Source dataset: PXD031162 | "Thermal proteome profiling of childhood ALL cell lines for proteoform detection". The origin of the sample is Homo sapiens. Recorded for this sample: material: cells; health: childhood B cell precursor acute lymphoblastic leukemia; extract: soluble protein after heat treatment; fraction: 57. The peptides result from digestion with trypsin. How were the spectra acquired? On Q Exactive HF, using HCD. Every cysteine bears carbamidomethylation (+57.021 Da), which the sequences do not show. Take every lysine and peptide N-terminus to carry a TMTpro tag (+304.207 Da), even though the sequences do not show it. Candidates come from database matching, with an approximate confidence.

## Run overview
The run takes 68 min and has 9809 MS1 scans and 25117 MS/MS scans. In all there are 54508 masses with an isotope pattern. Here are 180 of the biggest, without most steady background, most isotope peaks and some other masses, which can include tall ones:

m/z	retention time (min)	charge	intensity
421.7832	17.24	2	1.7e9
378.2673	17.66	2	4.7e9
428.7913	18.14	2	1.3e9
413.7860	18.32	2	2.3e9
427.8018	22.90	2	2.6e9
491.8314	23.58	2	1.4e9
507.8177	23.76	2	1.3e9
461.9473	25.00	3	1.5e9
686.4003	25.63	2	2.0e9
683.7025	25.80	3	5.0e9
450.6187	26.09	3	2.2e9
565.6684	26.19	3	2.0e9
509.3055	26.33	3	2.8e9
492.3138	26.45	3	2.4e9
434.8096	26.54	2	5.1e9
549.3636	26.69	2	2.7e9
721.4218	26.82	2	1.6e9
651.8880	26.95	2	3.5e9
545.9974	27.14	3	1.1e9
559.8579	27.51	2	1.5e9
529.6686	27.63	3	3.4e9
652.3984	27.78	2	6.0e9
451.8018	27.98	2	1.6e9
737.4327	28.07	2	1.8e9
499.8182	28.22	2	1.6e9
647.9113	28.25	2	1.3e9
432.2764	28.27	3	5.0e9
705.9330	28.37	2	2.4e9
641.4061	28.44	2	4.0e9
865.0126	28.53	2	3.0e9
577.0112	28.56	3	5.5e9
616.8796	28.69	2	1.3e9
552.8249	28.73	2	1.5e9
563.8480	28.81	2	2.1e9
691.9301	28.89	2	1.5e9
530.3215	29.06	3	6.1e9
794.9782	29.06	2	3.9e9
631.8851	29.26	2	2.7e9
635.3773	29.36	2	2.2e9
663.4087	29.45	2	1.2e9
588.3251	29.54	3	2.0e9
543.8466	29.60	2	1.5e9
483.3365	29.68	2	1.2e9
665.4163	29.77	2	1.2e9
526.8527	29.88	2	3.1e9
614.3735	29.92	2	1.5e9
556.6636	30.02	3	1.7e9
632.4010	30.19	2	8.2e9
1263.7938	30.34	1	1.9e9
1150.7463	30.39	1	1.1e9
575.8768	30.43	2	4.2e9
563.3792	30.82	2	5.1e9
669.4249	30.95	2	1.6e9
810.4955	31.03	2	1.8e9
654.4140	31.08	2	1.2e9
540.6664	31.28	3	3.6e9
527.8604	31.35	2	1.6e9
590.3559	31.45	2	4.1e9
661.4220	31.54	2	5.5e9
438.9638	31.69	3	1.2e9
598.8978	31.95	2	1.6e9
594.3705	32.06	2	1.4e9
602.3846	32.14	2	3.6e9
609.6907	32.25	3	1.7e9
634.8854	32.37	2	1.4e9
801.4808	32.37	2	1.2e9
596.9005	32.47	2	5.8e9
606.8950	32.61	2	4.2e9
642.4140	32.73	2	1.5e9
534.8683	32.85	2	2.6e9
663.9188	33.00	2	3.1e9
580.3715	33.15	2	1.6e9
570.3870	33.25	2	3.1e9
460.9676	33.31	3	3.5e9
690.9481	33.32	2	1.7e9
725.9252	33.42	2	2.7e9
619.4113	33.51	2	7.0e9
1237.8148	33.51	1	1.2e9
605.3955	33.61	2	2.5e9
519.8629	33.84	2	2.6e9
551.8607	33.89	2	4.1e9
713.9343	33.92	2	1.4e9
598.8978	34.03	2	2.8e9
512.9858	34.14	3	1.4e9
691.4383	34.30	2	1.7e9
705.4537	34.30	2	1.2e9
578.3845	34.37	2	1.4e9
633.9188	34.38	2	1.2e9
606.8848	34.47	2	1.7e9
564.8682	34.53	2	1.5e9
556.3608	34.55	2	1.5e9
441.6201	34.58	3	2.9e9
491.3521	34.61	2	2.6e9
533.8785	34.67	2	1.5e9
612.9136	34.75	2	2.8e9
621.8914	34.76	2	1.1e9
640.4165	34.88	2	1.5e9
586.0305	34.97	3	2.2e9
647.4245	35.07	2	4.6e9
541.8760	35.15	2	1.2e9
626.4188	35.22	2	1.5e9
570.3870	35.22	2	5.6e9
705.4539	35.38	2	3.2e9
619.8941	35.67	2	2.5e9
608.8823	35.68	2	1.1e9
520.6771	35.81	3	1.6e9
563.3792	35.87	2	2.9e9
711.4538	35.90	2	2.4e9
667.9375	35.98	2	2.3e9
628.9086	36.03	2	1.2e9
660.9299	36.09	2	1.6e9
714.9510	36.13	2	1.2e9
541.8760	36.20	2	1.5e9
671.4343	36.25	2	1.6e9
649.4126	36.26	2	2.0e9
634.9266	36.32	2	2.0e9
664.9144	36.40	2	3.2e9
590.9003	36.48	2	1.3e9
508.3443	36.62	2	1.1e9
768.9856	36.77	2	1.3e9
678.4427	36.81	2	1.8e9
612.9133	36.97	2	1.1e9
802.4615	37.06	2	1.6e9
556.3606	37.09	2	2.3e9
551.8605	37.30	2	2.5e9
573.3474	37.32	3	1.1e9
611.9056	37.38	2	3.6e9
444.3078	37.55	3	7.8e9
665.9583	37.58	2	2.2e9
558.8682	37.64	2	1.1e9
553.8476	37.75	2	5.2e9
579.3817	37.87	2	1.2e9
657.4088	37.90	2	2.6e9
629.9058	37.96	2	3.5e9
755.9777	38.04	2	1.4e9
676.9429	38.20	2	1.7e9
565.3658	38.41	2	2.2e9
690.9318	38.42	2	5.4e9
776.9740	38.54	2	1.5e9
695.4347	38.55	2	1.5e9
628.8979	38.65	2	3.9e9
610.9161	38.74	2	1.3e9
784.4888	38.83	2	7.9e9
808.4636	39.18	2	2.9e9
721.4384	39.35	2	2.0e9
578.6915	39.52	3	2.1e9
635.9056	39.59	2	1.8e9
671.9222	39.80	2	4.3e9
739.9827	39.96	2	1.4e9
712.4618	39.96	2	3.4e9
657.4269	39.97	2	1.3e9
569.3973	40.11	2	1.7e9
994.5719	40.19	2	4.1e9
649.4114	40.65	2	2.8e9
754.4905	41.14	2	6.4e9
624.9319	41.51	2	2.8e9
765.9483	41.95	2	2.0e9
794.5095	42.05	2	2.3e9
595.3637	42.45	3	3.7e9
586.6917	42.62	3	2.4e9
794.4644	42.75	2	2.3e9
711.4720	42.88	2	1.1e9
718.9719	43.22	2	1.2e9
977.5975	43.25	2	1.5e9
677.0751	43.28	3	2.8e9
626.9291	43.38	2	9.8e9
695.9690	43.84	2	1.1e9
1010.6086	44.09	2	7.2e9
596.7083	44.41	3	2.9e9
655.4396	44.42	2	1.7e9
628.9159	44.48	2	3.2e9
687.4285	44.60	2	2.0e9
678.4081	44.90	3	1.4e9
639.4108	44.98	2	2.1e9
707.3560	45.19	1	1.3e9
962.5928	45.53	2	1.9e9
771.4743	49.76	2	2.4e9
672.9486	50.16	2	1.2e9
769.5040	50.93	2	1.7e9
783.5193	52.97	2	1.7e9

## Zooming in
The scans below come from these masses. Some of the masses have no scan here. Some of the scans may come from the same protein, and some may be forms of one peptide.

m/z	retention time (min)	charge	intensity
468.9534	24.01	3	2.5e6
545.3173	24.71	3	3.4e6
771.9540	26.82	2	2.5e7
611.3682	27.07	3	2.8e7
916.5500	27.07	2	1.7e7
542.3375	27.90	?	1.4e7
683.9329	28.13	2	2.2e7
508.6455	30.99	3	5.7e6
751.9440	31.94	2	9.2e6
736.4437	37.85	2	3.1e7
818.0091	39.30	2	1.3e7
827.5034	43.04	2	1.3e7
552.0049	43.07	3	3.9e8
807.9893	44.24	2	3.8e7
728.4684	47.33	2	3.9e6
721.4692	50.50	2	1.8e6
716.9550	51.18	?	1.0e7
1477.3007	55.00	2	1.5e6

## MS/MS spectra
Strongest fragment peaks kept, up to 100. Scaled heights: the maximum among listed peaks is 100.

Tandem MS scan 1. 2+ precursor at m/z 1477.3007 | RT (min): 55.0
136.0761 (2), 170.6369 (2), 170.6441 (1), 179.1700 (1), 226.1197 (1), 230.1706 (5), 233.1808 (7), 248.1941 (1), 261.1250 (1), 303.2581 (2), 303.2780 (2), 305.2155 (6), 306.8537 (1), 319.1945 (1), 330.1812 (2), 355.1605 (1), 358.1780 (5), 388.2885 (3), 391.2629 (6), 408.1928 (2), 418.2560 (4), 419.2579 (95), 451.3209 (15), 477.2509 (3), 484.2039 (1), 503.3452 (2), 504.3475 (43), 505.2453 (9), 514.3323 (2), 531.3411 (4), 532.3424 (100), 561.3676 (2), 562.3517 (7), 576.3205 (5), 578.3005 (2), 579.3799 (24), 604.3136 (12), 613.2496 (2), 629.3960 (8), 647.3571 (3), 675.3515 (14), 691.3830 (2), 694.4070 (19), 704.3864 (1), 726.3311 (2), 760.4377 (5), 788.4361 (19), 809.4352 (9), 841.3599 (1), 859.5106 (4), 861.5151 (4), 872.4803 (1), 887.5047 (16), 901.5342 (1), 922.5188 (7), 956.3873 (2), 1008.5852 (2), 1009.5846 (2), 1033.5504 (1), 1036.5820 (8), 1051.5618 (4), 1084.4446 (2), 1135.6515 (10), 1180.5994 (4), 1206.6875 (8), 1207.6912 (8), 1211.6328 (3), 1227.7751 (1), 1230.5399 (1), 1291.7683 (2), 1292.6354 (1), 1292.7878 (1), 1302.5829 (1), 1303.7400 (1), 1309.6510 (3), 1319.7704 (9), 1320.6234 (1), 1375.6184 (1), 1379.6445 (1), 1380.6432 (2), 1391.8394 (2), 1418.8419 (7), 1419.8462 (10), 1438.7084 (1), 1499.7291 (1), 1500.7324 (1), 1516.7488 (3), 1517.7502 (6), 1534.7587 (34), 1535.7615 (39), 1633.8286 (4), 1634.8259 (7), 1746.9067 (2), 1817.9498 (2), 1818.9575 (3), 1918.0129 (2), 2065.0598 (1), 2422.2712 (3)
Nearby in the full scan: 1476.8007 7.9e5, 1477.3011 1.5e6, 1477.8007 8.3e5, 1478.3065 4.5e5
Identified fragments: y1 +K = 451.3209, y2 +Q = 579.3799, y3 +D = 694.4070, y4 +D = 809.4352, y5 +L = 922.5188, y6 +E = 1051.5618, y7 +E = 1180.5994, y8 +E = 1309.6510, y10 +PQ = 1534.7587, y11 +V = 1633.8286, y12 +L = 1746.9067, y13 +A = 1817.9498, b1 +N = 419.2579, b2 +I = 532.3424, b3 +P = 629.3960, b6 +PYF = 1036.5820, b7 +V = 1135.6515, b8 +A = 1206.6875, b9 +L = 1319.7704, b10 +V = 1418.8419, y2-18 = 561.3676, y2-17 = 562.3517, y6-18 = 1033.5504, y10-18 = 1516.7488, b2-18 = 514.3323, b5-17 = 872.4803, a1 = 391.2629, a2 = 504.3475, a6 = 1008.5852, a9 = 1291.7683, internal-PQ = 226.1197, internal-PY = 261.1250, internal-PQE = 355.1605, internal-PPY = 358.1780, internal-PYF = 408.1928, internal-PQEE = 484.2039, internal-PPYF = 505.2453, internal-PYFVA = 578.3005, internal-PPYFV = 604.3136, internal-PQEEE = 613.2496, internal-PPYFVA = 675.3515, internal-PYFVAL = 691.3830, internal-PQEEEL = 726.3311, imm Y = 136.0761, tag ion = 305.2155, a6 13C = 1009.5846, b8 13C = 1207.6912, b10 13C = 1419.8462, y10-18 13C = 1517.7502, y10 13C = 1535.7615, y11 13C = 1634.8259, y13 13C = 1818.9575
Candidate peptides: {"NIPPYFVALVPQEEELDDQK selected as M+1": "high"}
From: X-ray repair cross-complementing protein 6 (XRCC6, P12956)

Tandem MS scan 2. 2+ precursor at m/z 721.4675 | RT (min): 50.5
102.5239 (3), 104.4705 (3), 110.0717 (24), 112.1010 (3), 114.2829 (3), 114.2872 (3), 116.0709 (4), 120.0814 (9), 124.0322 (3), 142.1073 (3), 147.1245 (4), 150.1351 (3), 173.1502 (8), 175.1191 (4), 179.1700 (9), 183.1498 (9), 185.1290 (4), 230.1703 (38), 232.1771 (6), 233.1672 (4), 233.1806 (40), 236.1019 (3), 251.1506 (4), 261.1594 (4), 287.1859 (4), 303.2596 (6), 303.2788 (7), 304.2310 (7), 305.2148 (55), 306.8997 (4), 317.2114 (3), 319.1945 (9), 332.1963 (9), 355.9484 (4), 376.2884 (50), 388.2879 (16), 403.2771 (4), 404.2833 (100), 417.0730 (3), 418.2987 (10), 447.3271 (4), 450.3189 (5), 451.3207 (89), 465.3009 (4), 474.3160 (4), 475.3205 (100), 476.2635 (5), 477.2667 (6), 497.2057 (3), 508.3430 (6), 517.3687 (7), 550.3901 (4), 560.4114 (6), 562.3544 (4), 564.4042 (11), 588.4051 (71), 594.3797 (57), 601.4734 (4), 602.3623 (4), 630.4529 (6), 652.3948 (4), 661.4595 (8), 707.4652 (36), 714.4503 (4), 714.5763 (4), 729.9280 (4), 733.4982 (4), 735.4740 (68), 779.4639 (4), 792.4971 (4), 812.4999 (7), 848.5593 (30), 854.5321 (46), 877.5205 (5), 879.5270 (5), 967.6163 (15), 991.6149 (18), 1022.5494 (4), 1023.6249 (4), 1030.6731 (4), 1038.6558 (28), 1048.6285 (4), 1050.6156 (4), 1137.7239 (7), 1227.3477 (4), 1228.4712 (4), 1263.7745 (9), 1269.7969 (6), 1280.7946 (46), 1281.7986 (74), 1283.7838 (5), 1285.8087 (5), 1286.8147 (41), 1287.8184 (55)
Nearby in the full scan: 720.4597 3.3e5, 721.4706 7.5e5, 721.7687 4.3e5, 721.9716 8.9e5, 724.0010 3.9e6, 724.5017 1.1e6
Identified fragments: y1 +K = 451.3207, y2 +E(me) = 594.3797, y3 +I = 707.4652, y4 +F = 854.5321, y5 +I = 967.6163, y6 +A = 1038.6558, b1 +V = 404.2833, b2 +A = 475.3205, b3 +I = 588.4051, b4 +F = 735.4740, b5 +I = 848.5593, b6 +E(me) = 991.6149, a1 = 376.2884, a2 = 447.3271, a3 = 560.4114, internal-AI = 185.1290, internal-IF-28 = 233.1672, internal-IF = 261.1594, internal-AIF = 332.1963, imm F = 120.0814, tag ion = 305.2148
Candidate peptides: {"VAIFIE(me)K": "fairly high"}
From: Protein RCC2 (RCC2, Q9P258)

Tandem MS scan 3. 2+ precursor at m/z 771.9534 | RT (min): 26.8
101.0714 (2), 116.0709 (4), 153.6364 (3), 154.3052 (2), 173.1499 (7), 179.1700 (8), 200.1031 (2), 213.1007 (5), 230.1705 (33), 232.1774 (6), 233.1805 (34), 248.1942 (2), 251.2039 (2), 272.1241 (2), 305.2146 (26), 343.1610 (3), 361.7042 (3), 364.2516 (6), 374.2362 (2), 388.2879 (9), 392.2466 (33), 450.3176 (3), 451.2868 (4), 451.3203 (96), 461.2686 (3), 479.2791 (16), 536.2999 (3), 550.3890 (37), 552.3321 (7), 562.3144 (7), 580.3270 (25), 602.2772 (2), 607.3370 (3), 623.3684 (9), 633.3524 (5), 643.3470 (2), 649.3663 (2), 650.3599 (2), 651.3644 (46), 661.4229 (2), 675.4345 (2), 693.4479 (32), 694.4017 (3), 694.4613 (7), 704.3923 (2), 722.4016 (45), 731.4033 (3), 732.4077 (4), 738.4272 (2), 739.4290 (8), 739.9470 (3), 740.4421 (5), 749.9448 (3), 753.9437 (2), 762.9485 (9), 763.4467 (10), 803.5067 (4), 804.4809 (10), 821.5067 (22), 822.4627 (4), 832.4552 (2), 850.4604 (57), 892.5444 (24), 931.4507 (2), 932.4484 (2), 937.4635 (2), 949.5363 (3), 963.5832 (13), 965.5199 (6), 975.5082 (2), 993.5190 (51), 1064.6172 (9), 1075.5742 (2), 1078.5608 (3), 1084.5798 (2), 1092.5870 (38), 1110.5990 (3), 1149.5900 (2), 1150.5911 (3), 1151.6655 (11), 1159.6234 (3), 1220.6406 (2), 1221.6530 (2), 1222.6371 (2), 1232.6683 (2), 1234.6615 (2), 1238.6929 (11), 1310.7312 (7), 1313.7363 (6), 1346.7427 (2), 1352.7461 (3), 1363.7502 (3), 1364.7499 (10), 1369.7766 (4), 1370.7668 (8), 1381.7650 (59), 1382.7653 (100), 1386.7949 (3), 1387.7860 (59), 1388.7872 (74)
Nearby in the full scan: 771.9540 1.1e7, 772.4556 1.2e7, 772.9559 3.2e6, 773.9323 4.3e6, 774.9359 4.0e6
Identified fragments: y1 +K = 451.3203, y2 +V = 550.3890, y3 +E(me) = 693.4479, y4 +Q = 821.5067, y5 +A = 892.5444, y6 +A = 963.5832, y8 +ST = 1151.6655, b1 +S = 392.2466, b2 +S = 479.2791, b3 +T = 580.3270, b4 +A = 651.3644, b5 +A = 722.4016, b6 +Q = 850.4604, b7 +E(me) = 993.5190, b8 +V = 1092.5870, y3-18 = 675.4345, y4-17 = 804.4809, b2-18 = 461.2686, b3-18 = 562.3144, b4-18 = 633.3524, b5-18 = 704.3923, b6-18 = 832.4552, b7-18 = 975.5082, a1 = 364.2516, a2 = 451.2868, a3 = 552.3321, a4 = 623.3684, a5 = 694.4017, a6 = 822.4627, a7 = 965.5199, p-18(2+) = 762.9485, p-17(2+) = 763.4467, internal-AQ = 200.1031, internal-QE(me) = 272.1241, internal-AQE(me) = 343.1610, imm Q = 101.0714, tag ion = 305.2146
Candidate peptides: {"SSTAAQE(me)VK": "fairly high"}
From: Protein RCC2 (RCC2, Q9P258)

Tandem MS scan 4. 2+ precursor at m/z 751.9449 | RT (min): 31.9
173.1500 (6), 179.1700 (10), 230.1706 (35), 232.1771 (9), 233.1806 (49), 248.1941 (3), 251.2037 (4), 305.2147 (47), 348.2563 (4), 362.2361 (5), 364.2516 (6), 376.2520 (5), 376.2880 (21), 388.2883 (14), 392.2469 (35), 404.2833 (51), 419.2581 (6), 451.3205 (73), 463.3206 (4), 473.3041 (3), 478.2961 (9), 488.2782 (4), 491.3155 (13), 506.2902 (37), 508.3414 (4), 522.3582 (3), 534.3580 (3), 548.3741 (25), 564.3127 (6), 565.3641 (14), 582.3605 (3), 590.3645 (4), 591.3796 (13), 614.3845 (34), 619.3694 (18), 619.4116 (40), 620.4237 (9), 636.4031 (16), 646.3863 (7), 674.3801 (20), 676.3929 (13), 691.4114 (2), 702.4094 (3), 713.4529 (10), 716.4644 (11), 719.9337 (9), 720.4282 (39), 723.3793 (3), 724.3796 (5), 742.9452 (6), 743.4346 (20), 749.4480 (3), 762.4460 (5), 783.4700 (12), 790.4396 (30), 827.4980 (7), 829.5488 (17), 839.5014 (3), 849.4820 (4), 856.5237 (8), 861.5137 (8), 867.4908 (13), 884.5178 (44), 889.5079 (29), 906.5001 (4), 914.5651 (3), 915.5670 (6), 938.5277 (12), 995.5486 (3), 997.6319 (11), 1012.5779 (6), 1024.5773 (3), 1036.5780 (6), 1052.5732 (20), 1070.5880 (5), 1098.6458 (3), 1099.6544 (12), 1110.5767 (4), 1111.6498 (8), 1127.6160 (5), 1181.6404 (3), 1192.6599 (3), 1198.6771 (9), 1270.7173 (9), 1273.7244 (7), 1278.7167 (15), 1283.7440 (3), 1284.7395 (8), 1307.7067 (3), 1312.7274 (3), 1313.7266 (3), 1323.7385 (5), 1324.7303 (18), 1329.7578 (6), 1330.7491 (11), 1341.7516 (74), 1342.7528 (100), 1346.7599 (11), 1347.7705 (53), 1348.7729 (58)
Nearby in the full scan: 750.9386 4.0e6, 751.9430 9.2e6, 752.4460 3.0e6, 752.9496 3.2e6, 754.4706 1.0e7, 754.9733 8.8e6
Identified fragments: y1 +K = 451.3205, y2 +Y = 614.3845, y3 +V = 713.4529, y4 +N = 827.4980, y5 +G = 884.5178, y7 +NL = 1111.6498, b1 +S = 392.2469, b2 +N = 506.2902, b3 +L = 619.3694, b4 +G = 676.3929, b5 +N = 790.4396, b6 +V = 889.5079, b7 +Y = 1052.5732, y5-17 = 867.4908, b2-18 = 488.2782, a1 = 364.2516, a2 = 478.2961, a3 = 591.3796, a5 = 762.4460, a6 = 861.5137, a7 = 1024.5773, p-18(2+) = 742.9452, p-17(2+) = 743.4346, tag ion = 305.2147
Candidate peptides: {"SNLGNVYK": "high"}
From: UDP-N-acetylglucosamine--peptide N-acetylglucosaminyltransferase 110 kDa subunit (OGT, O15294)

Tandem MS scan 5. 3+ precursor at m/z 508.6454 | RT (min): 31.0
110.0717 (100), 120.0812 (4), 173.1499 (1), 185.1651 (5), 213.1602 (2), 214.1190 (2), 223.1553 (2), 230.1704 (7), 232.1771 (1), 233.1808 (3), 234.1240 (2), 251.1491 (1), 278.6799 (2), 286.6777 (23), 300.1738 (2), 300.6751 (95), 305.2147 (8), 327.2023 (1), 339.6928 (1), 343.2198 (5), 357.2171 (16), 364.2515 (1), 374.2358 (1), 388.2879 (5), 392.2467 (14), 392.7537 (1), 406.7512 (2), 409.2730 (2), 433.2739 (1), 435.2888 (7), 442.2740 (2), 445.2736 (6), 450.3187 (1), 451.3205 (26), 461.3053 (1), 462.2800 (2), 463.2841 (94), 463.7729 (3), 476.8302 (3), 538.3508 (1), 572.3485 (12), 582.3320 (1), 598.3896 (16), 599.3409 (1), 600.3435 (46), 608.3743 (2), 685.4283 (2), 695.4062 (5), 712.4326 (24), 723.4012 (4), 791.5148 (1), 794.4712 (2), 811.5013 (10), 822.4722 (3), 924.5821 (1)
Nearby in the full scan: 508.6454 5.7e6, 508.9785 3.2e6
Identified fragments: y1 +K = 451.3205, y2 +F = 598.3896, y3 +N = 712.4326, y4 +V = 811.5013, y5 +L = 924.5821, b1 +S = 392.2467, b2 +A = 463.2841, b3 +H = 600.3435, b3(2+) = 300.6751, b4(2+) +L = 357.2171, b5(2+) +V = 406.7512, b6(2+) +N = 463.7729, b2-18 = 445.2736, b3-18 = 582.3320, a1 = 364.2515, a2 = 435.2888, a3 = 572.3485, internal-LV-28 = 185.1651, internal-LV = 213.1602, internal-VN = 214.1190, internal-HL-28 = 223.1553, internal-HL = 251.1491, internal-LVN = 327.2023, imm H = 110.0717, imm F = 120.0812, tag ion = 305.2147
Candidate peptides: {"SAHLVNFK": "high"}
From: Nicotinamide phosphoribosyltransferase (NAMPT, P43490)

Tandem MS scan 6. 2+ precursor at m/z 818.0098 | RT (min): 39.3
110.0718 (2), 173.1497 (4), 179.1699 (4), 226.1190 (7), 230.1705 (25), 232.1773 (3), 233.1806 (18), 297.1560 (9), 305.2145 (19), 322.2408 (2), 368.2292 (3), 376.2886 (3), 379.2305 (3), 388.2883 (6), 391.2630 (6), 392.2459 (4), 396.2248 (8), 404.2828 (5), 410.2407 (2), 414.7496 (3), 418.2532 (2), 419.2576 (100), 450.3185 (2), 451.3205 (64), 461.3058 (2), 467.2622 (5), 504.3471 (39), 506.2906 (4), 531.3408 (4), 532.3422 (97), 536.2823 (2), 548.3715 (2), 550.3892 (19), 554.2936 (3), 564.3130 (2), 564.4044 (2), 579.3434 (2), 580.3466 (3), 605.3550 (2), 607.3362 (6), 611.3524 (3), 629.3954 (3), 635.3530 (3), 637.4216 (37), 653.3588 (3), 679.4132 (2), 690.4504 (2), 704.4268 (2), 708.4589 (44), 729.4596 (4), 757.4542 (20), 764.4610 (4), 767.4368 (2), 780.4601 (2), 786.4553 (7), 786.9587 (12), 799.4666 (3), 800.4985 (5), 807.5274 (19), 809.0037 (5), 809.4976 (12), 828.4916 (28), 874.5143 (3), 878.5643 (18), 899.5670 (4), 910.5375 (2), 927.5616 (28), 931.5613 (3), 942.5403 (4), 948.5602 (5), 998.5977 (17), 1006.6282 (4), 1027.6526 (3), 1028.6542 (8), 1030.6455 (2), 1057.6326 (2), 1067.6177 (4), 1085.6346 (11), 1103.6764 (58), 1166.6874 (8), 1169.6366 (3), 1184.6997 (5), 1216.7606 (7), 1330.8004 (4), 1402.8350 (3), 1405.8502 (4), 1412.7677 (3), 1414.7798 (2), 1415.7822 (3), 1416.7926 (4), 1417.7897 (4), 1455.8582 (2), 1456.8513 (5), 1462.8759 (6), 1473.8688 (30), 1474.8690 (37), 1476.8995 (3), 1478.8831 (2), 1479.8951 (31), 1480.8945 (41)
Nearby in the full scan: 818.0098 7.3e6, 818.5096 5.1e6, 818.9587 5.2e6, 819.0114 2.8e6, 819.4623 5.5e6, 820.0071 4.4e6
Identified fragments: y1 +K = 451.3205, y2 +V = 550.3892, y3 +S = 637.4216, y4 +A = 708.4589, y5 +V = 807.5274, y6 +A = 878.5643, y7 +Q = 1006.6282, y8 +P = 1103.6764, y9 +L = 1216.7606, b1 +N = 419.2576, b2 +L = 532.3422, b3 +P = 629.3954, b4 +Q = 757.4542, b5 +A = 828.4916, b6 +V = 927.5616, b7 +A = 998.5977, b8 +S = 1085.6346, b9 +V = 1184.6997, y4-18 = 690.4504, b6-17 = 910.5375, b8-18 = 1067.6177, b9-18 = 1166.6874, a1 = 391.2630, a2 = 504.3471, a4 = 729.4596, a5 = 800.4985, a6 = 899.5670, a8 = 1057.6326, p-18(2+) = 809.0037, p-17(2+) = 809.4976, internal-PQ = 226.1190, internal-PQA = 297.1560, internal-PQAV = 396.2248, internal-LPQA = 410.2407, internal-PQAVA = 467.2622, internal-PQAVAS = 554.2936, tag ion = 305.2145
Candidate peptides: {"NLPQAVASVK": "high"}
From: 1-phosphatidylinositol 3-phosphate 5-kinase (PIKFYVE, Q9Y2I7)

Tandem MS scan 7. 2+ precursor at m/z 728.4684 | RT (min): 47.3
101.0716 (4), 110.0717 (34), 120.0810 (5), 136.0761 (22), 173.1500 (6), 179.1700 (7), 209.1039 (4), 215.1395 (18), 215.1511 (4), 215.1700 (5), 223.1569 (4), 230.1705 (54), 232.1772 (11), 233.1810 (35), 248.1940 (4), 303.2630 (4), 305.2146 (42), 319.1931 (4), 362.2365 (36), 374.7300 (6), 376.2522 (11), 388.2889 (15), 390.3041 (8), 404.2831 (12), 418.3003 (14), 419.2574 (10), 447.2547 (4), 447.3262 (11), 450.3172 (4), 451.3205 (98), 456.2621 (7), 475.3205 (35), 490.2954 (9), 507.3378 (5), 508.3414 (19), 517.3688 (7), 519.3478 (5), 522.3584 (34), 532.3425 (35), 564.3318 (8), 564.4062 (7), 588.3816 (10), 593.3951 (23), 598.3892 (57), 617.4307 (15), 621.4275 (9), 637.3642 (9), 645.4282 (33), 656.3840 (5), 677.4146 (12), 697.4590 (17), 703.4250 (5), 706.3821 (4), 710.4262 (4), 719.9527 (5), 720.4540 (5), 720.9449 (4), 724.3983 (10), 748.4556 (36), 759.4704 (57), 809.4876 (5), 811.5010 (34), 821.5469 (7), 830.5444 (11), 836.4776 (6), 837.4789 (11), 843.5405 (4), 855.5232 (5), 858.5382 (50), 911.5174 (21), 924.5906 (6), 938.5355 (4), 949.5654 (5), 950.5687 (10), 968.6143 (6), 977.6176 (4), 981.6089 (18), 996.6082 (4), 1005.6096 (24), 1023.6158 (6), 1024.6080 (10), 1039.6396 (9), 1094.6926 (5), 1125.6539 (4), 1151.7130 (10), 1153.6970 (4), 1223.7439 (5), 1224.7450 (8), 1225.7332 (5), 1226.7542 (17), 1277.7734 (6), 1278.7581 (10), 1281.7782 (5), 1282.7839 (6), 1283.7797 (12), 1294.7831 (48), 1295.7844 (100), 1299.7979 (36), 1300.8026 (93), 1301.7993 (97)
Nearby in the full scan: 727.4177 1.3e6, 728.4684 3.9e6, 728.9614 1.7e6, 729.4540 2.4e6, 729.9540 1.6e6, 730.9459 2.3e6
Identified fragments: y1 +K = 451.3205, y2 +F = 598.3892, y3 +V = 697.4590, y4 +N = 811.5010, y5 +I = 924.5906, y6 +G = 981.6089, y7 +L = 1094.6926, b1 +G = 362.2365, b2 +L = 475.3205, b3 +G = 532.3425, b4 +I = 645.4282, b5 +N = 759.4704, b6 +V = 858.5382, b7 +F = 1005.6096, a2 = 447.3262, a4 = 617.4307, a6 = 830.5444, a7 = 977.6176, p-17(2+) = 719.9527, imm F = 120.0810, tag ion = 305.2146, p-17(2+) 13C = 720.4540
Candidate peptides: {"GLGINVFK": "fairly high"}
From: Nicotinamide phosphoribosyltransferase (NAMPT, P43490)

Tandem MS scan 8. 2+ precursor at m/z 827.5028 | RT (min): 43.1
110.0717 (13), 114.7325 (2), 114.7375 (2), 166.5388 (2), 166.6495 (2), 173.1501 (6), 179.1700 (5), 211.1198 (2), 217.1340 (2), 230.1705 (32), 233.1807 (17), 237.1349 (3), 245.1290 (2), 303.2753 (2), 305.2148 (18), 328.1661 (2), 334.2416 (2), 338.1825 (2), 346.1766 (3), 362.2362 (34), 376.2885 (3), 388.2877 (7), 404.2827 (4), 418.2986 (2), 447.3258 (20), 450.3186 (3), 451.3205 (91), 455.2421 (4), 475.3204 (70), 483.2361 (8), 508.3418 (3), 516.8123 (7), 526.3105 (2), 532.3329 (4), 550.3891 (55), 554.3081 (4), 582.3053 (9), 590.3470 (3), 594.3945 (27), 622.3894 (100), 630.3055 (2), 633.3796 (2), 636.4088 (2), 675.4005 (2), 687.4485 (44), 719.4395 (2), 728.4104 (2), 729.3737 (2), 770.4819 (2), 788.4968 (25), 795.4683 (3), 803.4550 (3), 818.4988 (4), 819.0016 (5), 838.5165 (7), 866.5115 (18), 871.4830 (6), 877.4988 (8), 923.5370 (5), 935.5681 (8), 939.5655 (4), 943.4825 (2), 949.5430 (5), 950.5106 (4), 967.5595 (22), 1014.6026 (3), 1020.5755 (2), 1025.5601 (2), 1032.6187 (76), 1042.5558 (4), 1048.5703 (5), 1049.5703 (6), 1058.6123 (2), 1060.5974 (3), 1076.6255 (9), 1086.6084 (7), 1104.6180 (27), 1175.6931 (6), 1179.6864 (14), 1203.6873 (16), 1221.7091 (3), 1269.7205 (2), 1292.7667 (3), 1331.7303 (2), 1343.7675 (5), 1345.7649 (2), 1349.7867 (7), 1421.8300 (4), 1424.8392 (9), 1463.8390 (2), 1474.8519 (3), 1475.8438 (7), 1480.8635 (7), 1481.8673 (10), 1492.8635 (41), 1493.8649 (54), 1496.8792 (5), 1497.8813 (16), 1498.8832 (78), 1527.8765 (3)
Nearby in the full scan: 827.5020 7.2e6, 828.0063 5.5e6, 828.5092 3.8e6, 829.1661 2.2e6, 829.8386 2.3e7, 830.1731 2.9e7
Identified fragments: y1 +K = 451.3205, y2 +V = 550.3891, y3 +H = 687.4485, y4 +T = 788.4968, y5 +F = 935.5681, y6 +P = 1032.6187, y6(2+) = 516.8123, y7 +F = 1179.6864, y7(2+) = 590.3470, y8 +L = 1292.7667, b1 +G = 362.2362, b2 +L = 475.3204, b3 +F = 622.3894, b4 +P = 719.4395, b5 +F = 866.5115, b6 +T = 967.5595, b7 +H = 1104.6180, b8 +V = 1203.6873, y4-18 = 770.4819, y6-18 = 1014.6026, b6-18 = 949.5430, b7-18 = 1086.6084, a1 = 334.2416, a2 = 447.3258, a3 = 594.3945, a5 = 838.5165, a6 = 939.5655, a7 = 1076.6255, a8 = 1175.6931, p-18(2+) = 818.4988, internal-FP-28 = 217.1340, internal-HV = 237.1349, internal-FP = 245.1290, internal-PFT-18 = 328.1661, internal-THV = 338.1825, internal-PFT = 346.1766, internal-PFTH = 483.2361, internal-PFTHV = 582.3053, imm H = 110.0717, tag ion = 305.2148, p-18(2+) 13C = 819.0016
Candidate peptides: {"GLFPFTHVK": "high"}
From: Crk-like protein (CRKL, P46109)

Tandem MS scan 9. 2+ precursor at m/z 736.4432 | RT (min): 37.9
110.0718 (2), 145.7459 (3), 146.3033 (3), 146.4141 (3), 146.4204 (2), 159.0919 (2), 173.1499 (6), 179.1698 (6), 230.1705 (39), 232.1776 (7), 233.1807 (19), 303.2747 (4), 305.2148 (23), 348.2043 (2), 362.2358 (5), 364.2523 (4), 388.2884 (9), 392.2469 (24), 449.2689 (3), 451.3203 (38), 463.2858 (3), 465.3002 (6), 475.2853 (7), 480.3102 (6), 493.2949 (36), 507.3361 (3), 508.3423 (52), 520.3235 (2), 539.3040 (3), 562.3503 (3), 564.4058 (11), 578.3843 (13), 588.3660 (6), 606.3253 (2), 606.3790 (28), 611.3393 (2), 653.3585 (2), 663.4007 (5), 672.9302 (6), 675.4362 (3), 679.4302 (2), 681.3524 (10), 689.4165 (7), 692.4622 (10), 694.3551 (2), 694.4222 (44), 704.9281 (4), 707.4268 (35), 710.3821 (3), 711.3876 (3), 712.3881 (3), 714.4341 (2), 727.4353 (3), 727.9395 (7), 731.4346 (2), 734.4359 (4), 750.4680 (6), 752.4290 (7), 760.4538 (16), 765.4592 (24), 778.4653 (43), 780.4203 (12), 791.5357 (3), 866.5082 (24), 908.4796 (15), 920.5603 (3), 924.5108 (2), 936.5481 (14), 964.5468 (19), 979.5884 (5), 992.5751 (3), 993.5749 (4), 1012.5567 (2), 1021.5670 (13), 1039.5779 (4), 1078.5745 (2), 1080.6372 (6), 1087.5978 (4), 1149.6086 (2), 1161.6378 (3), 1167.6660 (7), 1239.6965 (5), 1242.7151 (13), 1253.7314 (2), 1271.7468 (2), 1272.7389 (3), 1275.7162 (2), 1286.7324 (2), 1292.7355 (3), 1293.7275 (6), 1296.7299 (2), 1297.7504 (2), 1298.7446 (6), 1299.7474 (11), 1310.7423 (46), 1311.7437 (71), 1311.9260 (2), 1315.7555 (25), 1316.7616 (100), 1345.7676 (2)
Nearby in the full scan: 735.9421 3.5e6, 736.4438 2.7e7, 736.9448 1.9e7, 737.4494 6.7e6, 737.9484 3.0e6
Identified fragments: y1 +K = 451.3203, y2 +G = 508.3423, y3 +W = 694.4222, y4 +A = 765.4592, y5 +T = 866.5082, y6 +I = 979.5884, y7 +T = 1080.6372, b1 +S = 392.2469, b2 +T = 493.2949, b3 +I = 606.3790, b4 +T = 707.4268, b5 +A = 778.4653, b6 +W = 964.5468, b7 +G = 1021.5670, b2-18 = 475.2853, b3-18 = 588.3660, b4-18 = 689.4165, b5-18 = 760.4538, a1 = 364.2523, a2 = 465.3002, a3 = 578.3843, a4 = 679.4302, a5 = 750.4680, a6 = 936.5481, a7 = 993.5749, p-18(2+) = 727.4353, imm W = 159.0919, tag ion = 305.2148
Candidate peptides: {"STITAWGK": "high"}
From: Nicotinamide phosphoribosyltransferase (NAMPT, P43490)

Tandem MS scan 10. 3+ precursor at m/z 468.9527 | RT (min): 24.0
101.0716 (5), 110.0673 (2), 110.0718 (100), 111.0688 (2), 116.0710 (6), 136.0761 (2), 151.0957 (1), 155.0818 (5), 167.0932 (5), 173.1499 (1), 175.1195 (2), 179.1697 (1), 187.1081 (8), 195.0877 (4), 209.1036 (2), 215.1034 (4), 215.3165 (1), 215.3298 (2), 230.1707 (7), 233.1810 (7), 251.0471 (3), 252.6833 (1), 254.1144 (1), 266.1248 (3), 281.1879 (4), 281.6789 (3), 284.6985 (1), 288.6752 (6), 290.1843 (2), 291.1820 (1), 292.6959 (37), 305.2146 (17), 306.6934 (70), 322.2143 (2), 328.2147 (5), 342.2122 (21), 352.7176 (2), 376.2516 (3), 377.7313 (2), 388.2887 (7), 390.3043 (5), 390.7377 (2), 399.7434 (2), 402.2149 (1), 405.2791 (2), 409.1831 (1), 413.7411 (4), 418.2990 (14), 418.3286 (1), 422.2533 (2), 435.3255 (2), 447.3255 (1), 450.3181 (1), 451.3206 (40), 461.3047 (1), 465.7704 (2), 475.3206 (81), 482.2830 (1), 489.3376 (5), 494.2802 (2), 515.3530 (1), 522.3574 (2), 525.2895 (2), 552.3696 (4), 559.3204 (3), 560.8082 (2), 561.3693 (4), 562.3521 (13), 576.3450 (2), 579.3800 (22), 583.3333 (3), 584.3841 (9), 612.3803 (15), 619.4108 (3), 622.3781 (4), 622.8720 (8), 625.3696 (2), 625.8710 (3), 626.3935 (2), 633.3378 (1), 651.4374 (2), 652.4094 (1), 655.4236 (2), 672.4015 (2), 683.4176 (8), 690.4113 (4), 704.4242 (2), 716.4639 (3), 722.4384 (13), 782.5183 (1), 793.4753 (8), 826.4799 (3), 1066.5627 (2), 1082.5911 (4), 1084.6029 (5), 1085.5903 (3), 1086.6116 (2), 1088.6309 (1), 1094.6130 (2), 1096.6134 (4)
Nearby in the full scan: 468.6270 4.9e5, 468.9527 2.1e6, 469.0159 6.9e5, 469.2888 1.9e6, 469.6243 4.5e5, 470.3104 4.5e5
Identified fragments: y1 +K = 451.3206, y2 +Q = 579.3800, y3 +E(me) = 722.4384, y4 +A = 793.4753, y5(2+) +H = 465.7704, y6(2+) +G = 494.2802, b1 +L = 418.2990, b2 +G = 475.3206, b3 +H = 612.3803, b3(2+) = 306.6934, b4 +A = 683.4176, b4(2+) = 342.2122, b5 +E(me) = 826.4799, b5(2+) = 413.7411, y2-18 = 561.3693, y2-17 = 562.3521, y2-17(2+) = 281.6789, y3-18 = 704.4242, y3-18(2+) = 352.7176, a1 = 390.3043, a2 = 447.3255, a3 = 584.3841, a4 = 655.4236, internal-GH-28 = 167.0932, internal-AE(me)-28 = 187.1081, internal-GH = 195.0877, internal-HA = 209.1036, internal-AE(me) = 215.1034, internal-GHA = 266.1248, internal-GHAE(me) = 409.1831, imm Q = 101.0716, imm H = 110.0718, tag ion = 305.2146
Candidate peptides: {"LGHAE(me)QK": "fairly high"}
From: Protein RCC2 (RCC2, Q9P258)

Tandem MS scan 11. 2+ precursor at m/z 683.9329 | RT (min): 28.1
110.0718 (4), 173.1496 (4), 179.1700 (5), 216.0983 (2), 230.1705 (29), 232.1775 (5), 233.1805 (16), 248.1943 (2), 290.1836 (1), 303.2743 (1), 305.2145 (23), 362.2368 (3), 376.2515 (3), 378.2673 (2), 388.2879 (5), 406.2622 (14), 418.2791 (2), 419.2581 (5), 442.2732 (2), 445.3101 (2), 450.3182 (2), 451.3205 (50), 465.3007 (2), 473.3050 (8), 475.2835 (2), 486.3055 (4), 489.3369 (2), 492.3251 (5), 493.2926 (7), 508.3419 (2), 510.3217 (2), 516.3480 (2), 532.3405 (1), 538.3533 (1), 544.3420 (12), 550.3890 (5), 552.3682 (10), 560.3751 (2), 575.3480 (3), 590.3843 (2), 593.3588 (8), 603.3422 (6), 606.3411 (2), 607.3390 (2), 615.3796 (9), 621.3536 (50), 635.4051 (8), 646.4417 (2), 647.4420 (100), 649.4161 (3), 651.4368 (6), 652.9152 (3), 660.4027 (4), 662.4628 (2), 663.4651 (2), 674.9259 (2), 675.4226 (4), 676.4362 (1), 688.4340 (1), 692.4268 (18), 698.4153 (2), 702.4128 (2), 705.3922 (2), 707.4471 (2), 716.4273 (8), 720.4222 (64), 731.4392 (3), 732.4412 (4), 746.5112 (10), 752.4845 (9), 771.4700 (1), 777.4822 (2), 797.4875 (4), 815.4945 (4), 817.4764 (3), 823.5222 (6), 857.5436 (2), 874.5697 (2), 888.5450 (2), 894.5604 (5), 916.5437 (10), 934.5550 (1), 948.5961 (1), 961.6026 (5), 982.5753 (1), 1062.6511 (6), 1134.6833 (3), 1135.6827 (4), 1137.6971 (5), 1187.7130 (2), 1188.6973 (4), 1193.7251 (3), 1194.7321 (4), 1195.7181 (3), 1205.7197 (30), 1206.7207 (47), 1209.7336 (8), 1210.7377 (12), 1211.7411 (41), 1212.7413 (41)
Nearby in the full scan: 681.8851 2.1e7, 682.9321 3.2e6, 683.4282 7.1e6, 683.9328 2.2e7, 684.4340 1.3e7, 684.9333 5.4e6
Identified fragments: y1 +K = 451.3205, y2 +V = 550.3890, y3 +P = 647.4420, y4 +V = 746.5112, y5 +Q = 874.5697, y6 +S = 961.6026, b1 +T = 406.2622, b2 +S = 493.2926, b3 +Q = 621.3536, b4 +V = 720.4222, b5 +P = 817.4764, b6 +V = 916.5437, y5-17 = 857.5436, b2-18 = 475.2835, b3-18 = 603.3422, b4-18 = 702.4128, a1 = 378.2673, a2 = 465.3007, a3 = 593.3588, a4 = 692.4268, a6 = 888.5450, p-18(2+) = 674.9259, p-17(2+) = 675.4226, internal-SQ = 216.0983, tag ion = 305.2145
Candidate peptides: {"TSQVPVK": "high"}
From: BTB/POZ domain-containing protein KCTD5 (KCTD5, Q9NXV2)

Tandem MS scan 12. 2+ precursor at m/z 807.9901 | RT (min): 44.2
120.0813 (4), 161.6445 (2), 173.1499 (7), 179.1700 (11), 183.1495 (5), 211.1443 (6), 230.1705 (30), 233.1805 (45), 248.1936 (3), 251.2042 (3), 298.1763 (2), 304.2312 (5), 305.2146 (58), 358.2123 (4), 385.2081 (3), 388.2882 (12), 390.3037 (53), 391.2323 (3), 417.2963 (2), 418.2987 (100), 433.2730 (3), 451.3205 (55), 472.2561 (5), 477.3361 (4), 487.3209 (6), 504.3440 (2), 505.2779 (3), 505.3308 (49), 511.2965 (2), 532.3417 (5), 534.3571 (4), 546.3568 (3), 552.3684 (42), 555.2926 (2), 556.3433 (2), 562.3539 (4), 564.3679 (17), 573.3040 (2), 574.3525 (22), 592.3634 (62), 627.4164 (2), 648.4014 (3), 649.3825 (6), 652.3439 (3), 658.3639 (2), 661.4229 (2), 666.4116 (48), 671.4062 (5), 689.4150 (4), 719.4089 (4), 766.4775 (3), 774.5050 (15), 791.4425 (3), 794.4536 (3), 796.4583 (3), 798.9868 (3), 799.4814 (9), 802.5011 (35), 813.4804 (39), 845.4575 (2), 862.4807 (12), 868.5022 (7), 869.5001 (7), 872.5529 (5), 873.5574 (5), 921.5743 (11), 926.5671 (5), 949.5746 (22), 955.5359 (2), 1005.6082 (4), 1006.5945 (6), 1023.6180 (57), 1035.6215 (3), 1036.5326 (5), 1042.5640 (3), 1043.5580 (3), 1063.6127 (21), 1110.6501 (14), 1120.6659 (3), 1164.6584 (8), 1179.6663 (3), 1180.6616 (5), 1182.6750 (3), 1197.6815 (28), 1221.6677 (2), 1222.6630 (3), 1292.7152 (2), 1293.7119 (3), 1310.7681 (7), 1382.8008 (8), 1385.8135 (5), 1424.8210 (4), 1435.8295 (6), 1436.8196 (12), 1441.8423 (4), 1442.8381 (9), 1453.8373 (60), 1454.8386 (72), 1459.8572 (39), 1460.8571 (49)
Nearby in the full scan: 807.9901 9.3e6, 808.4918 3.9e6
Identified fragments: y1 +K = 451.3205, y2 +T = 552.3684, y3 +N = 666.4116, y4 +F = 813.4804, y5 +L = 926.5671, y6 +P = 1023.6180, y7 +S = 1110.6501, y8 +S = 1197.6815, b1 +I = 418.2987, b2 +S = 505.3308, b3 +S = 592.3634, b4 +P = 689.4150, b5 +L = 802.5011, b6 +F = 949.5746, b7 +N = 1063.6127, b8 +T = 1164.6584, y2-18 = 534.3571, y3-18 = 648.4014, y3-17 = 649.3825, y4-17 = 796.4583, y6-18 = 1005.6082, y6-17 = 1006.5945, y8-18 = 1179.6663, y8-17 = 1180.6616, b2-18 = 487.3209, b3-18 = 574.3525, b4-18 = 671.4062, a1 = 390.3037, a2 = 477.3361, a3 = 564.3679, a4 = 661.4229, a5 = 774.5050, a6 = 921.5743, a7 = 1035.6215, p-18(2+) = 798.9868, p-17(2+) = 799.4814, internal-PL-28 = 183.1495, internal-PL = 211.1443, internal-SPL = 298.1763, internal-PLF = 358.2123, internal-SSPL = 385.2081, internal-PLFN = 472.2561, internal-PLFNT = 573.3040, imm F = 120.0813, tag ion = 305.2146
Candidate peptides: {"ISSPLFNTK": "high"}
From: UDP-N-acetylglucosamine--peptide N-acetylglucosaminyltransferase 110 kDa subunit (OGT, O15294)

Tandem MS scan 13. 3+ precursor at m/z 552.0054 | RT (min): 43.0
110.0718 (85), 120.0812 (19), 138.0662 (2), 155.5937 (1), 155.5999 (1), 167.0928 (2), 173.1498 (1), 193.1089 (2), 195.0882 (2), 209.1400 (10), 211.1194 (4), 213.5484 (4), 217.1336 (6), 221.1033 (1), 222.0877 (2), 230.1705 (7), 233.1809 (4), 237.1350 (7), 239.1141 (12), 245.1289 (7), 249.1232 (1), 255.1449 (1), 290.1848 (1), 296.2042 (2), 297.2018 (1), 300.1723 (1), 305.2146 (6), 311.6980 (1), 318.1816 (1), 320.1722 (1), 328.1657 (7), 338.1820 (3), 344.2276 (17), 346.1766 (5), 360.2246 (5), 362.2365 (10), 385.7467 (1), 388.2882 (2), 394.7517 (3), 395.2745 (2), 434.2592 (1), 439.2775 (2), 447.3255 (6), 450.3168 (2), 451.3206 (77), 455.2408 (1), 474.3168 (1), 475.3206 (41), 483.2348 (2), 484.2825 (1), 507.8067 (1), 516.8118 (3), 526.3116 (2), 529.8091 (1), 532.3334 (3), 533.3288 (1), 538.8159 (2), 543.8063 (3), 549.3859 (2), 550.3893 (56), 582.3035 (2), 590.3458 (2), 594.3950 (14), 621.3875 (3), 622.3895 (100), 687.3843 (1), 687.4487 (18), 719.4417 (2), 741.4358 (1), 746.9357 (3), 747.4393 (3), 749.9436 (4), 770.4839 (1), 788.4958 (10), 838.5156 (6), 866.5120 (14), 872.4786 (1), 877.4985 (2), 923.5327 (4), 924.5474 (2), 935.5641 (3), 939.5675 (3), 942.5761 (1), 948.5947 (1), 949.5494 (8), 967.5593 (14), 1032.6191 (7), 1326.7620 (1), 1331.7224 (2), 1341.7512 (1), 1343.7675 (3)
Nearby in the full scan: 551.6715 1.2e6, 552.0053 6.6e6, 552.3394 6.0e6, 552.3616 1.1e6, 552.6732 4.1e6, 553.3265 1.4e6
The same neutral mass as scan 8, at another charge and at about the same time. The peaks in common include scan 8's y1, y2, y3, y4, y5, y6, y6(2+) and y7(2+).
Identified fragments: y1 +K = 451.3206, y2 +V = 550.3893, y3 +H = 687.4487, y3(2+) = 344.2276, y4 +T = 788.4958, y4(2+) = 394.7517, y5 +F = 935.5641, y6 +P = 1032.6191, y6(2+) = 516.8118, y7(2+) +F = 590.3458, b1 +G = 362.2365, b2 +L = 475.3206, b3 +F = 622.3895, b4 +P = 719.4417, b5 +F = 866.5120, b6 +T = 967.5593, y4-18 = 770.4839, y4-18(2+) = 385.7467, y6-18(2+) = 507.8067, b6-18 = 949.5494, b7-18(2+) = 543.8063, a2 = 447.3255, a3 = 594.3950, a5 = 838.5156, a6 = 939.5675, internal-HV-28 = 209.1400, internal-TH-28 = 211.1194, internal-FP-28 = 217.1336, internal-TH-18 = 221.1033, internal-HV = 237.1350, internal-TH = 239.1141, internal-FP = 245.1289, internal-FT = 249.1232, internal-THV-18 = 320.1722, internal-PFT-18 = 328.1657, internal-THV = 338.1820, internal-PFT = 346.1766, internal-PFTH = 483.2348, internal-PFTHV = 582.3035, imm H = 110.0718, imm F = 120.0812, tag ion = 305.2146
Candidate peptides: {"GLFPFTHVK": "high"}
From: Crk-like protein (CRKL, P46109)

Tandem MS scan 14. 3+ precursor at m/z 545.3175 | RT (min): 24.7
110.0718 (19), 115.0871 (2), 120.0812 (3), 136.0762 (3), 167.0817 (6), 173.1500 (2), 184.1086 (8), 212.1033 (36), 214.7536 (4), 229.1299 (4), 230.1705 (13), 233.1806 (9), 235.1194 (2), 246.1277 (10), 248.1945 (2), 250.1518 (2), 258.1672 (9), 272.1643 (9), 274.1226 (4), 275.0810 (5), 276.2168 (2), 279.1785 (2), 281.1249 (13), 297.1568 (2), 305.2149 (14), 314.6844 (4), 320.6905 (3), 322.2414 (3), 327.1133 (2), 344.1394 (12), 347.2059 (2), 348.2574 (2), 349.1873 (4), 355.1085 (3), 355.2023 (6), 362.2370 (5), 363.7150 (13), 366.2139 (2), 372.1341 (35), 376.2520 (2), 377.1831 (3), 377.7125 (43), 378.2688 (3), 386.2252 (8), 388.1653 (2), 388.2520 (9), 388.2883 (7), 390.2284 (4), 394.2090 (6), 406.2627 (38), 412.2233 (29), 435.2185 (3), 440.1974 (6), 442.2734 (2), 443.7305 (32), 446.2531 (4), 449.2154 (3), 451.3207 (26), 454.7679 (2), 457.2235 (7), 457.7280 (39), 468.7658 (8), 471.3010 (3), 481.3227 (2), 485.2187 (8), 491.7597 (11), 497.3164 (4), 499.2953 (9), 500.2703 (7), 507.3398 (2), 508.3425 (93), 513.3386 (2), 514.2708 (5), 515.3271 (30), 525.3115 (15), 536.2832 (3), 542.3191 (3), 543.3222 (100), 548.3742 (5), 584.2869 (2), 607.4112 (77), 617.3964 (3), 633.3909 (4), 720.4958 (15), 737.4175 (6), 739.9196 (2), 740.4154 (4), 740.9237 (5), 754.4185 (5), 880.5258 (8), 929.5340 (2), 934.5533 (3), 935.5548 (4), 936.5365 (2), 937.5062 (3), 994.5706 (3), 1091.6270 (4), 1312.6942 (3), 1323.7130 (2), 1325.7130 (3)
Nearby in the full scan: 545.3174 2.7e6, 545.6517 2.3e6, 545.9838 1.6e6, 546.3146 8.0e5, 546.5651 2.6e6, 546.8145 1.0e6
Identified fragments: y1 +K = 451.3207, y2 +G = 508.3425, y3 +V = 607.4112, y4 +I = 720.4958, y5 +C = 880.5258, y6 +N = 994.5706, y7 +P = 1091.6270, b1 +T = 406.2627, b2 +H = 543.3222, b2(2+) = 272.1643, b3(2+) +P = 320.6905, b4 +N = 754.4185, b4(2+) = 377.7125, b5(2+) +C = 457.7280, b6(2+) +I = 514.2708, b2-18 = 525.3115, b5-17(2+) = 449.2154, a1 = 378.2688, a2 = 515.3271, internal-PN-28 = 184.1086, internal-PN = 212.1033, internal-HP = 235.1194, internal-CI-28 = 246.1277, internal-CI = 274.1226, internal-NC = 275.0810, internal-PNC = 372.1341, internal-NCI = 388.1653, internal-PNCI = 485.2187, internal-PNCIV = 584.2869, imm H = 110.0718, tag ion = 305.2149
Candidate peptides: {"THPNCIVGK": "high"}
From: 1-phosphatidylinositol 3-phosphate 5-kinase (PIKFYVE, Q9Y2I7)

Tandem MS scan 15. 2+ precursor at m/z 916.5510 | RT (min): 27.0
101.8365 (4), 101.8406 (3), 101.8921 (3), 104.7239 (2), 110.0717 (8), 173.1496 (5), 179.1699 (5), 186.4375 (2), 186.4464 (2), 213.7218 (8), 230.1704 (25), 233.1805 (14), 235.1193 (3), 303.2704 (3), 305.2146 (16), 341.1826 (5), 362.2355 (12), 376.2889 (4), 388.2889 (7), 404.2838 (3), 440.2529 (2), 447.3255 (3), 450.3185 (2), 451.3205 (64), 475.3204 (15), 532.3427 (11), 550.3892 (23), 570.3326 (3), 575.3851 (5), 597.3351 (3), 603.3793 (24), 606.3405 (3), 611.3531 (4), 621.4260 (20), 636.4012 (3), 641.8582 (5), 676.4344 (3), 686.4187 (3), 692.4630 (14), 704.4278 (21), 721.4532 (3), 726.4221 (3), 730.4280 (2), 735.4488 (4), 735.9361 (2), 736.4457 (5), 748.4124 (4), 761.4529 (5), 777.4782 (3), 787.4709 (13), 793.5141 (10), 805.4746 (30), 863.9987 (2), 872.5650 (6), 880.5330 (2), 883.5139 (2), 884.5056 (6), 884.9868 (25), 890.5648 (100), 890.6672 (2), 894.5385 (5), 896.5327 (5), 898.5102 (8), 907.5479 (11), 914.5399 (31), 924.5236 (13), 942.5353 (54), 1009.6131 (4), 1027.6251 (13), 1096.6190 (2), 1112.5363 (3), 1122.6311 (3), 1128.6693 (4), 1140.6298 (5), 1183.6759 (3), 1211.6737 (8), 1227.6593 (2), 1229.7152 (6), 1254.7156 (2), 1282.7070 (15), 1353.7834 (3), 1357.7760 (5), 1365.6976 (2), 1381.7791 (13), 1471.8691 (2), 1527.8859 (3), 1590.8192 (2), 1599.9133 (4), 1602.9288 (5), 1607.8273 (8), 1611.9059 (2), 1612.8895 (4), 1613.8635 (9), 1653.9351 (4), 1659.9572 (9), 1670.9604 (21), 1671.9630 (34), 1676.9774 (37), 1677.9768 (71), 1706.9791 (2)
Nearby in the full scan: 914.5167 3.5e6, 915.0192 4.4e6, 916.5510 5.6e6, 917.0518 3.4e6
Identified fragments: y1 +K = 451.3205, y2 +V = 550.3892, y3 +A = 621.4260, y4 +A = 692.4630, y5 +T = 793.5141, y6 +P = 890.5648, y7 +H = 1027.6251, y8 +T = 1128.6693, y9 +T = 1229.7152, y11 +GA = 1357.7760, y12(2+) +L = 735.9361, b1 +G = 362.2355, b2 +L = 475.3204, b3 +G = 532.3427, b4 +A = 603.3793, b5 +T = 704.4278, b6 +T = 805.4746, b7 +H = 942.5353, b9 +PT = 1140.6298, b10 +A = 1211.6737, b10(2+) = 606.3405, b11 +A = 1282.7070, b11(2+) = 641.8582, b12 +V = 1381.7791, y7-18 = 1009.6131, b5-18 = 686.4187, b6-18 = 787.4709, b7-18 = 924.5236, b9-18 = 1122.6311, b10-18(2+) = 597.3351, a2 = 447.3255, a4 = 575.3851, a5 = 676.4344, a6 = 777.4782, a7 = 914.5399, a10 = 1183.6759, a11 = 1254.7156, a12 = 1353.7834, p-18(2+) = 907.5479, internal-HP = 235.1193, internal-PTAA = 341.1826, internal-PTAAV = 440.2529, imm H = 110.0717, tag ion = 305.2146
Candidate peptides: {"GLGATTHPTAAVK": "high"}
From: Hexokinase-2 (HK2, P52789)

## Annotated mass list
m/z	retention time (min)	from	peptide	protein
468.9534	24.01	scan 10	LGHAE(me)QK	RCC2
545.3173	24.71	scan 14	THPNCIVGK	PIKFYVE
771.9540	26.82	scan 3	SSTAAQE(me)VK	RCC2
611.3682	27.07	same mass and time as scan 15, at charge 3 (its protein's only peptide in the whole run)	GLGATTHPTAAVK	HK2 (rests on one peptide)
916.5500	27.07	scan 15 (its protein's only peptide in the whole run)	GLGATTHPTAAVK	HK2 (rests on one peptide)
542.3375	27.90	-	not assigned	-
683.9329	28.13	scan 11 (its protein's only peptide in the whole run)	TSQVPVK	KCTD5 (rests on one peptide)
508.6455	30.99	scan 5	SAHLVNFK	NAMPT
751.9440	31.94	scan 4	SNLGNVYK	OGT
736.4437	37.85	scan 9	STITAWGK	NAMPT
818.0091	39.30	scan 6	NLPQAVASVK	PIKFYVE
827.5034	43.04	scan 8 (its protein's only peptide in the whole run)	GLFPFTHVK	CRKL (rests on one peptide)
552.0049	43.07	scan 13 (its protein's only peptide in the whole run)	GLFPFTHVK	CRKL (rests on one peptide)
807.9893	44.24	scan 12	ISSPLFNTK	OGT
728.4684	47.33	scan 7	GLGINVFK	NAMPT
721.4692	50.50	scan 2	VAIFIE(me)K	RCC2
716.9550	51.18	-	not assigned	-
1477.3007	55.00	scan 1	NIPPYFVALVPQEEELDDQK selected as M+1	XRCC6

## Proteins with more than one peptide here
- Scans 2, 3 and 10: 3 peptides of Protein RCC2 (RCC2, Q9P258). These scans cover residues 312-318, 362-368 and 471-479 of its 522 residues.
- Scans 4 and 12: 2 peptides of UDP-N-acetylglucosamine--peptide N-acetylglucosaminyltransferase 110 kDa subunit (OGT, O15294). These scans cover residues 93-100 and 1002-1010 of its 1046 residues.
- Scans 5, 7 and 9: 3 peptides of Nicotinamide phosphoribosyltransferase (NAMPT, P43490). These scans cover residues 209-216, 248-255 and 408-415 of its 491 residues.
- Scans 6 and 14: 2 peptides of 1-phosphatidylinositol 3-phosphate 5-kinase (PIKFYVE, Q9Y2I7). These scans cover residues 380-388 and 945-954 of its 2098 residues.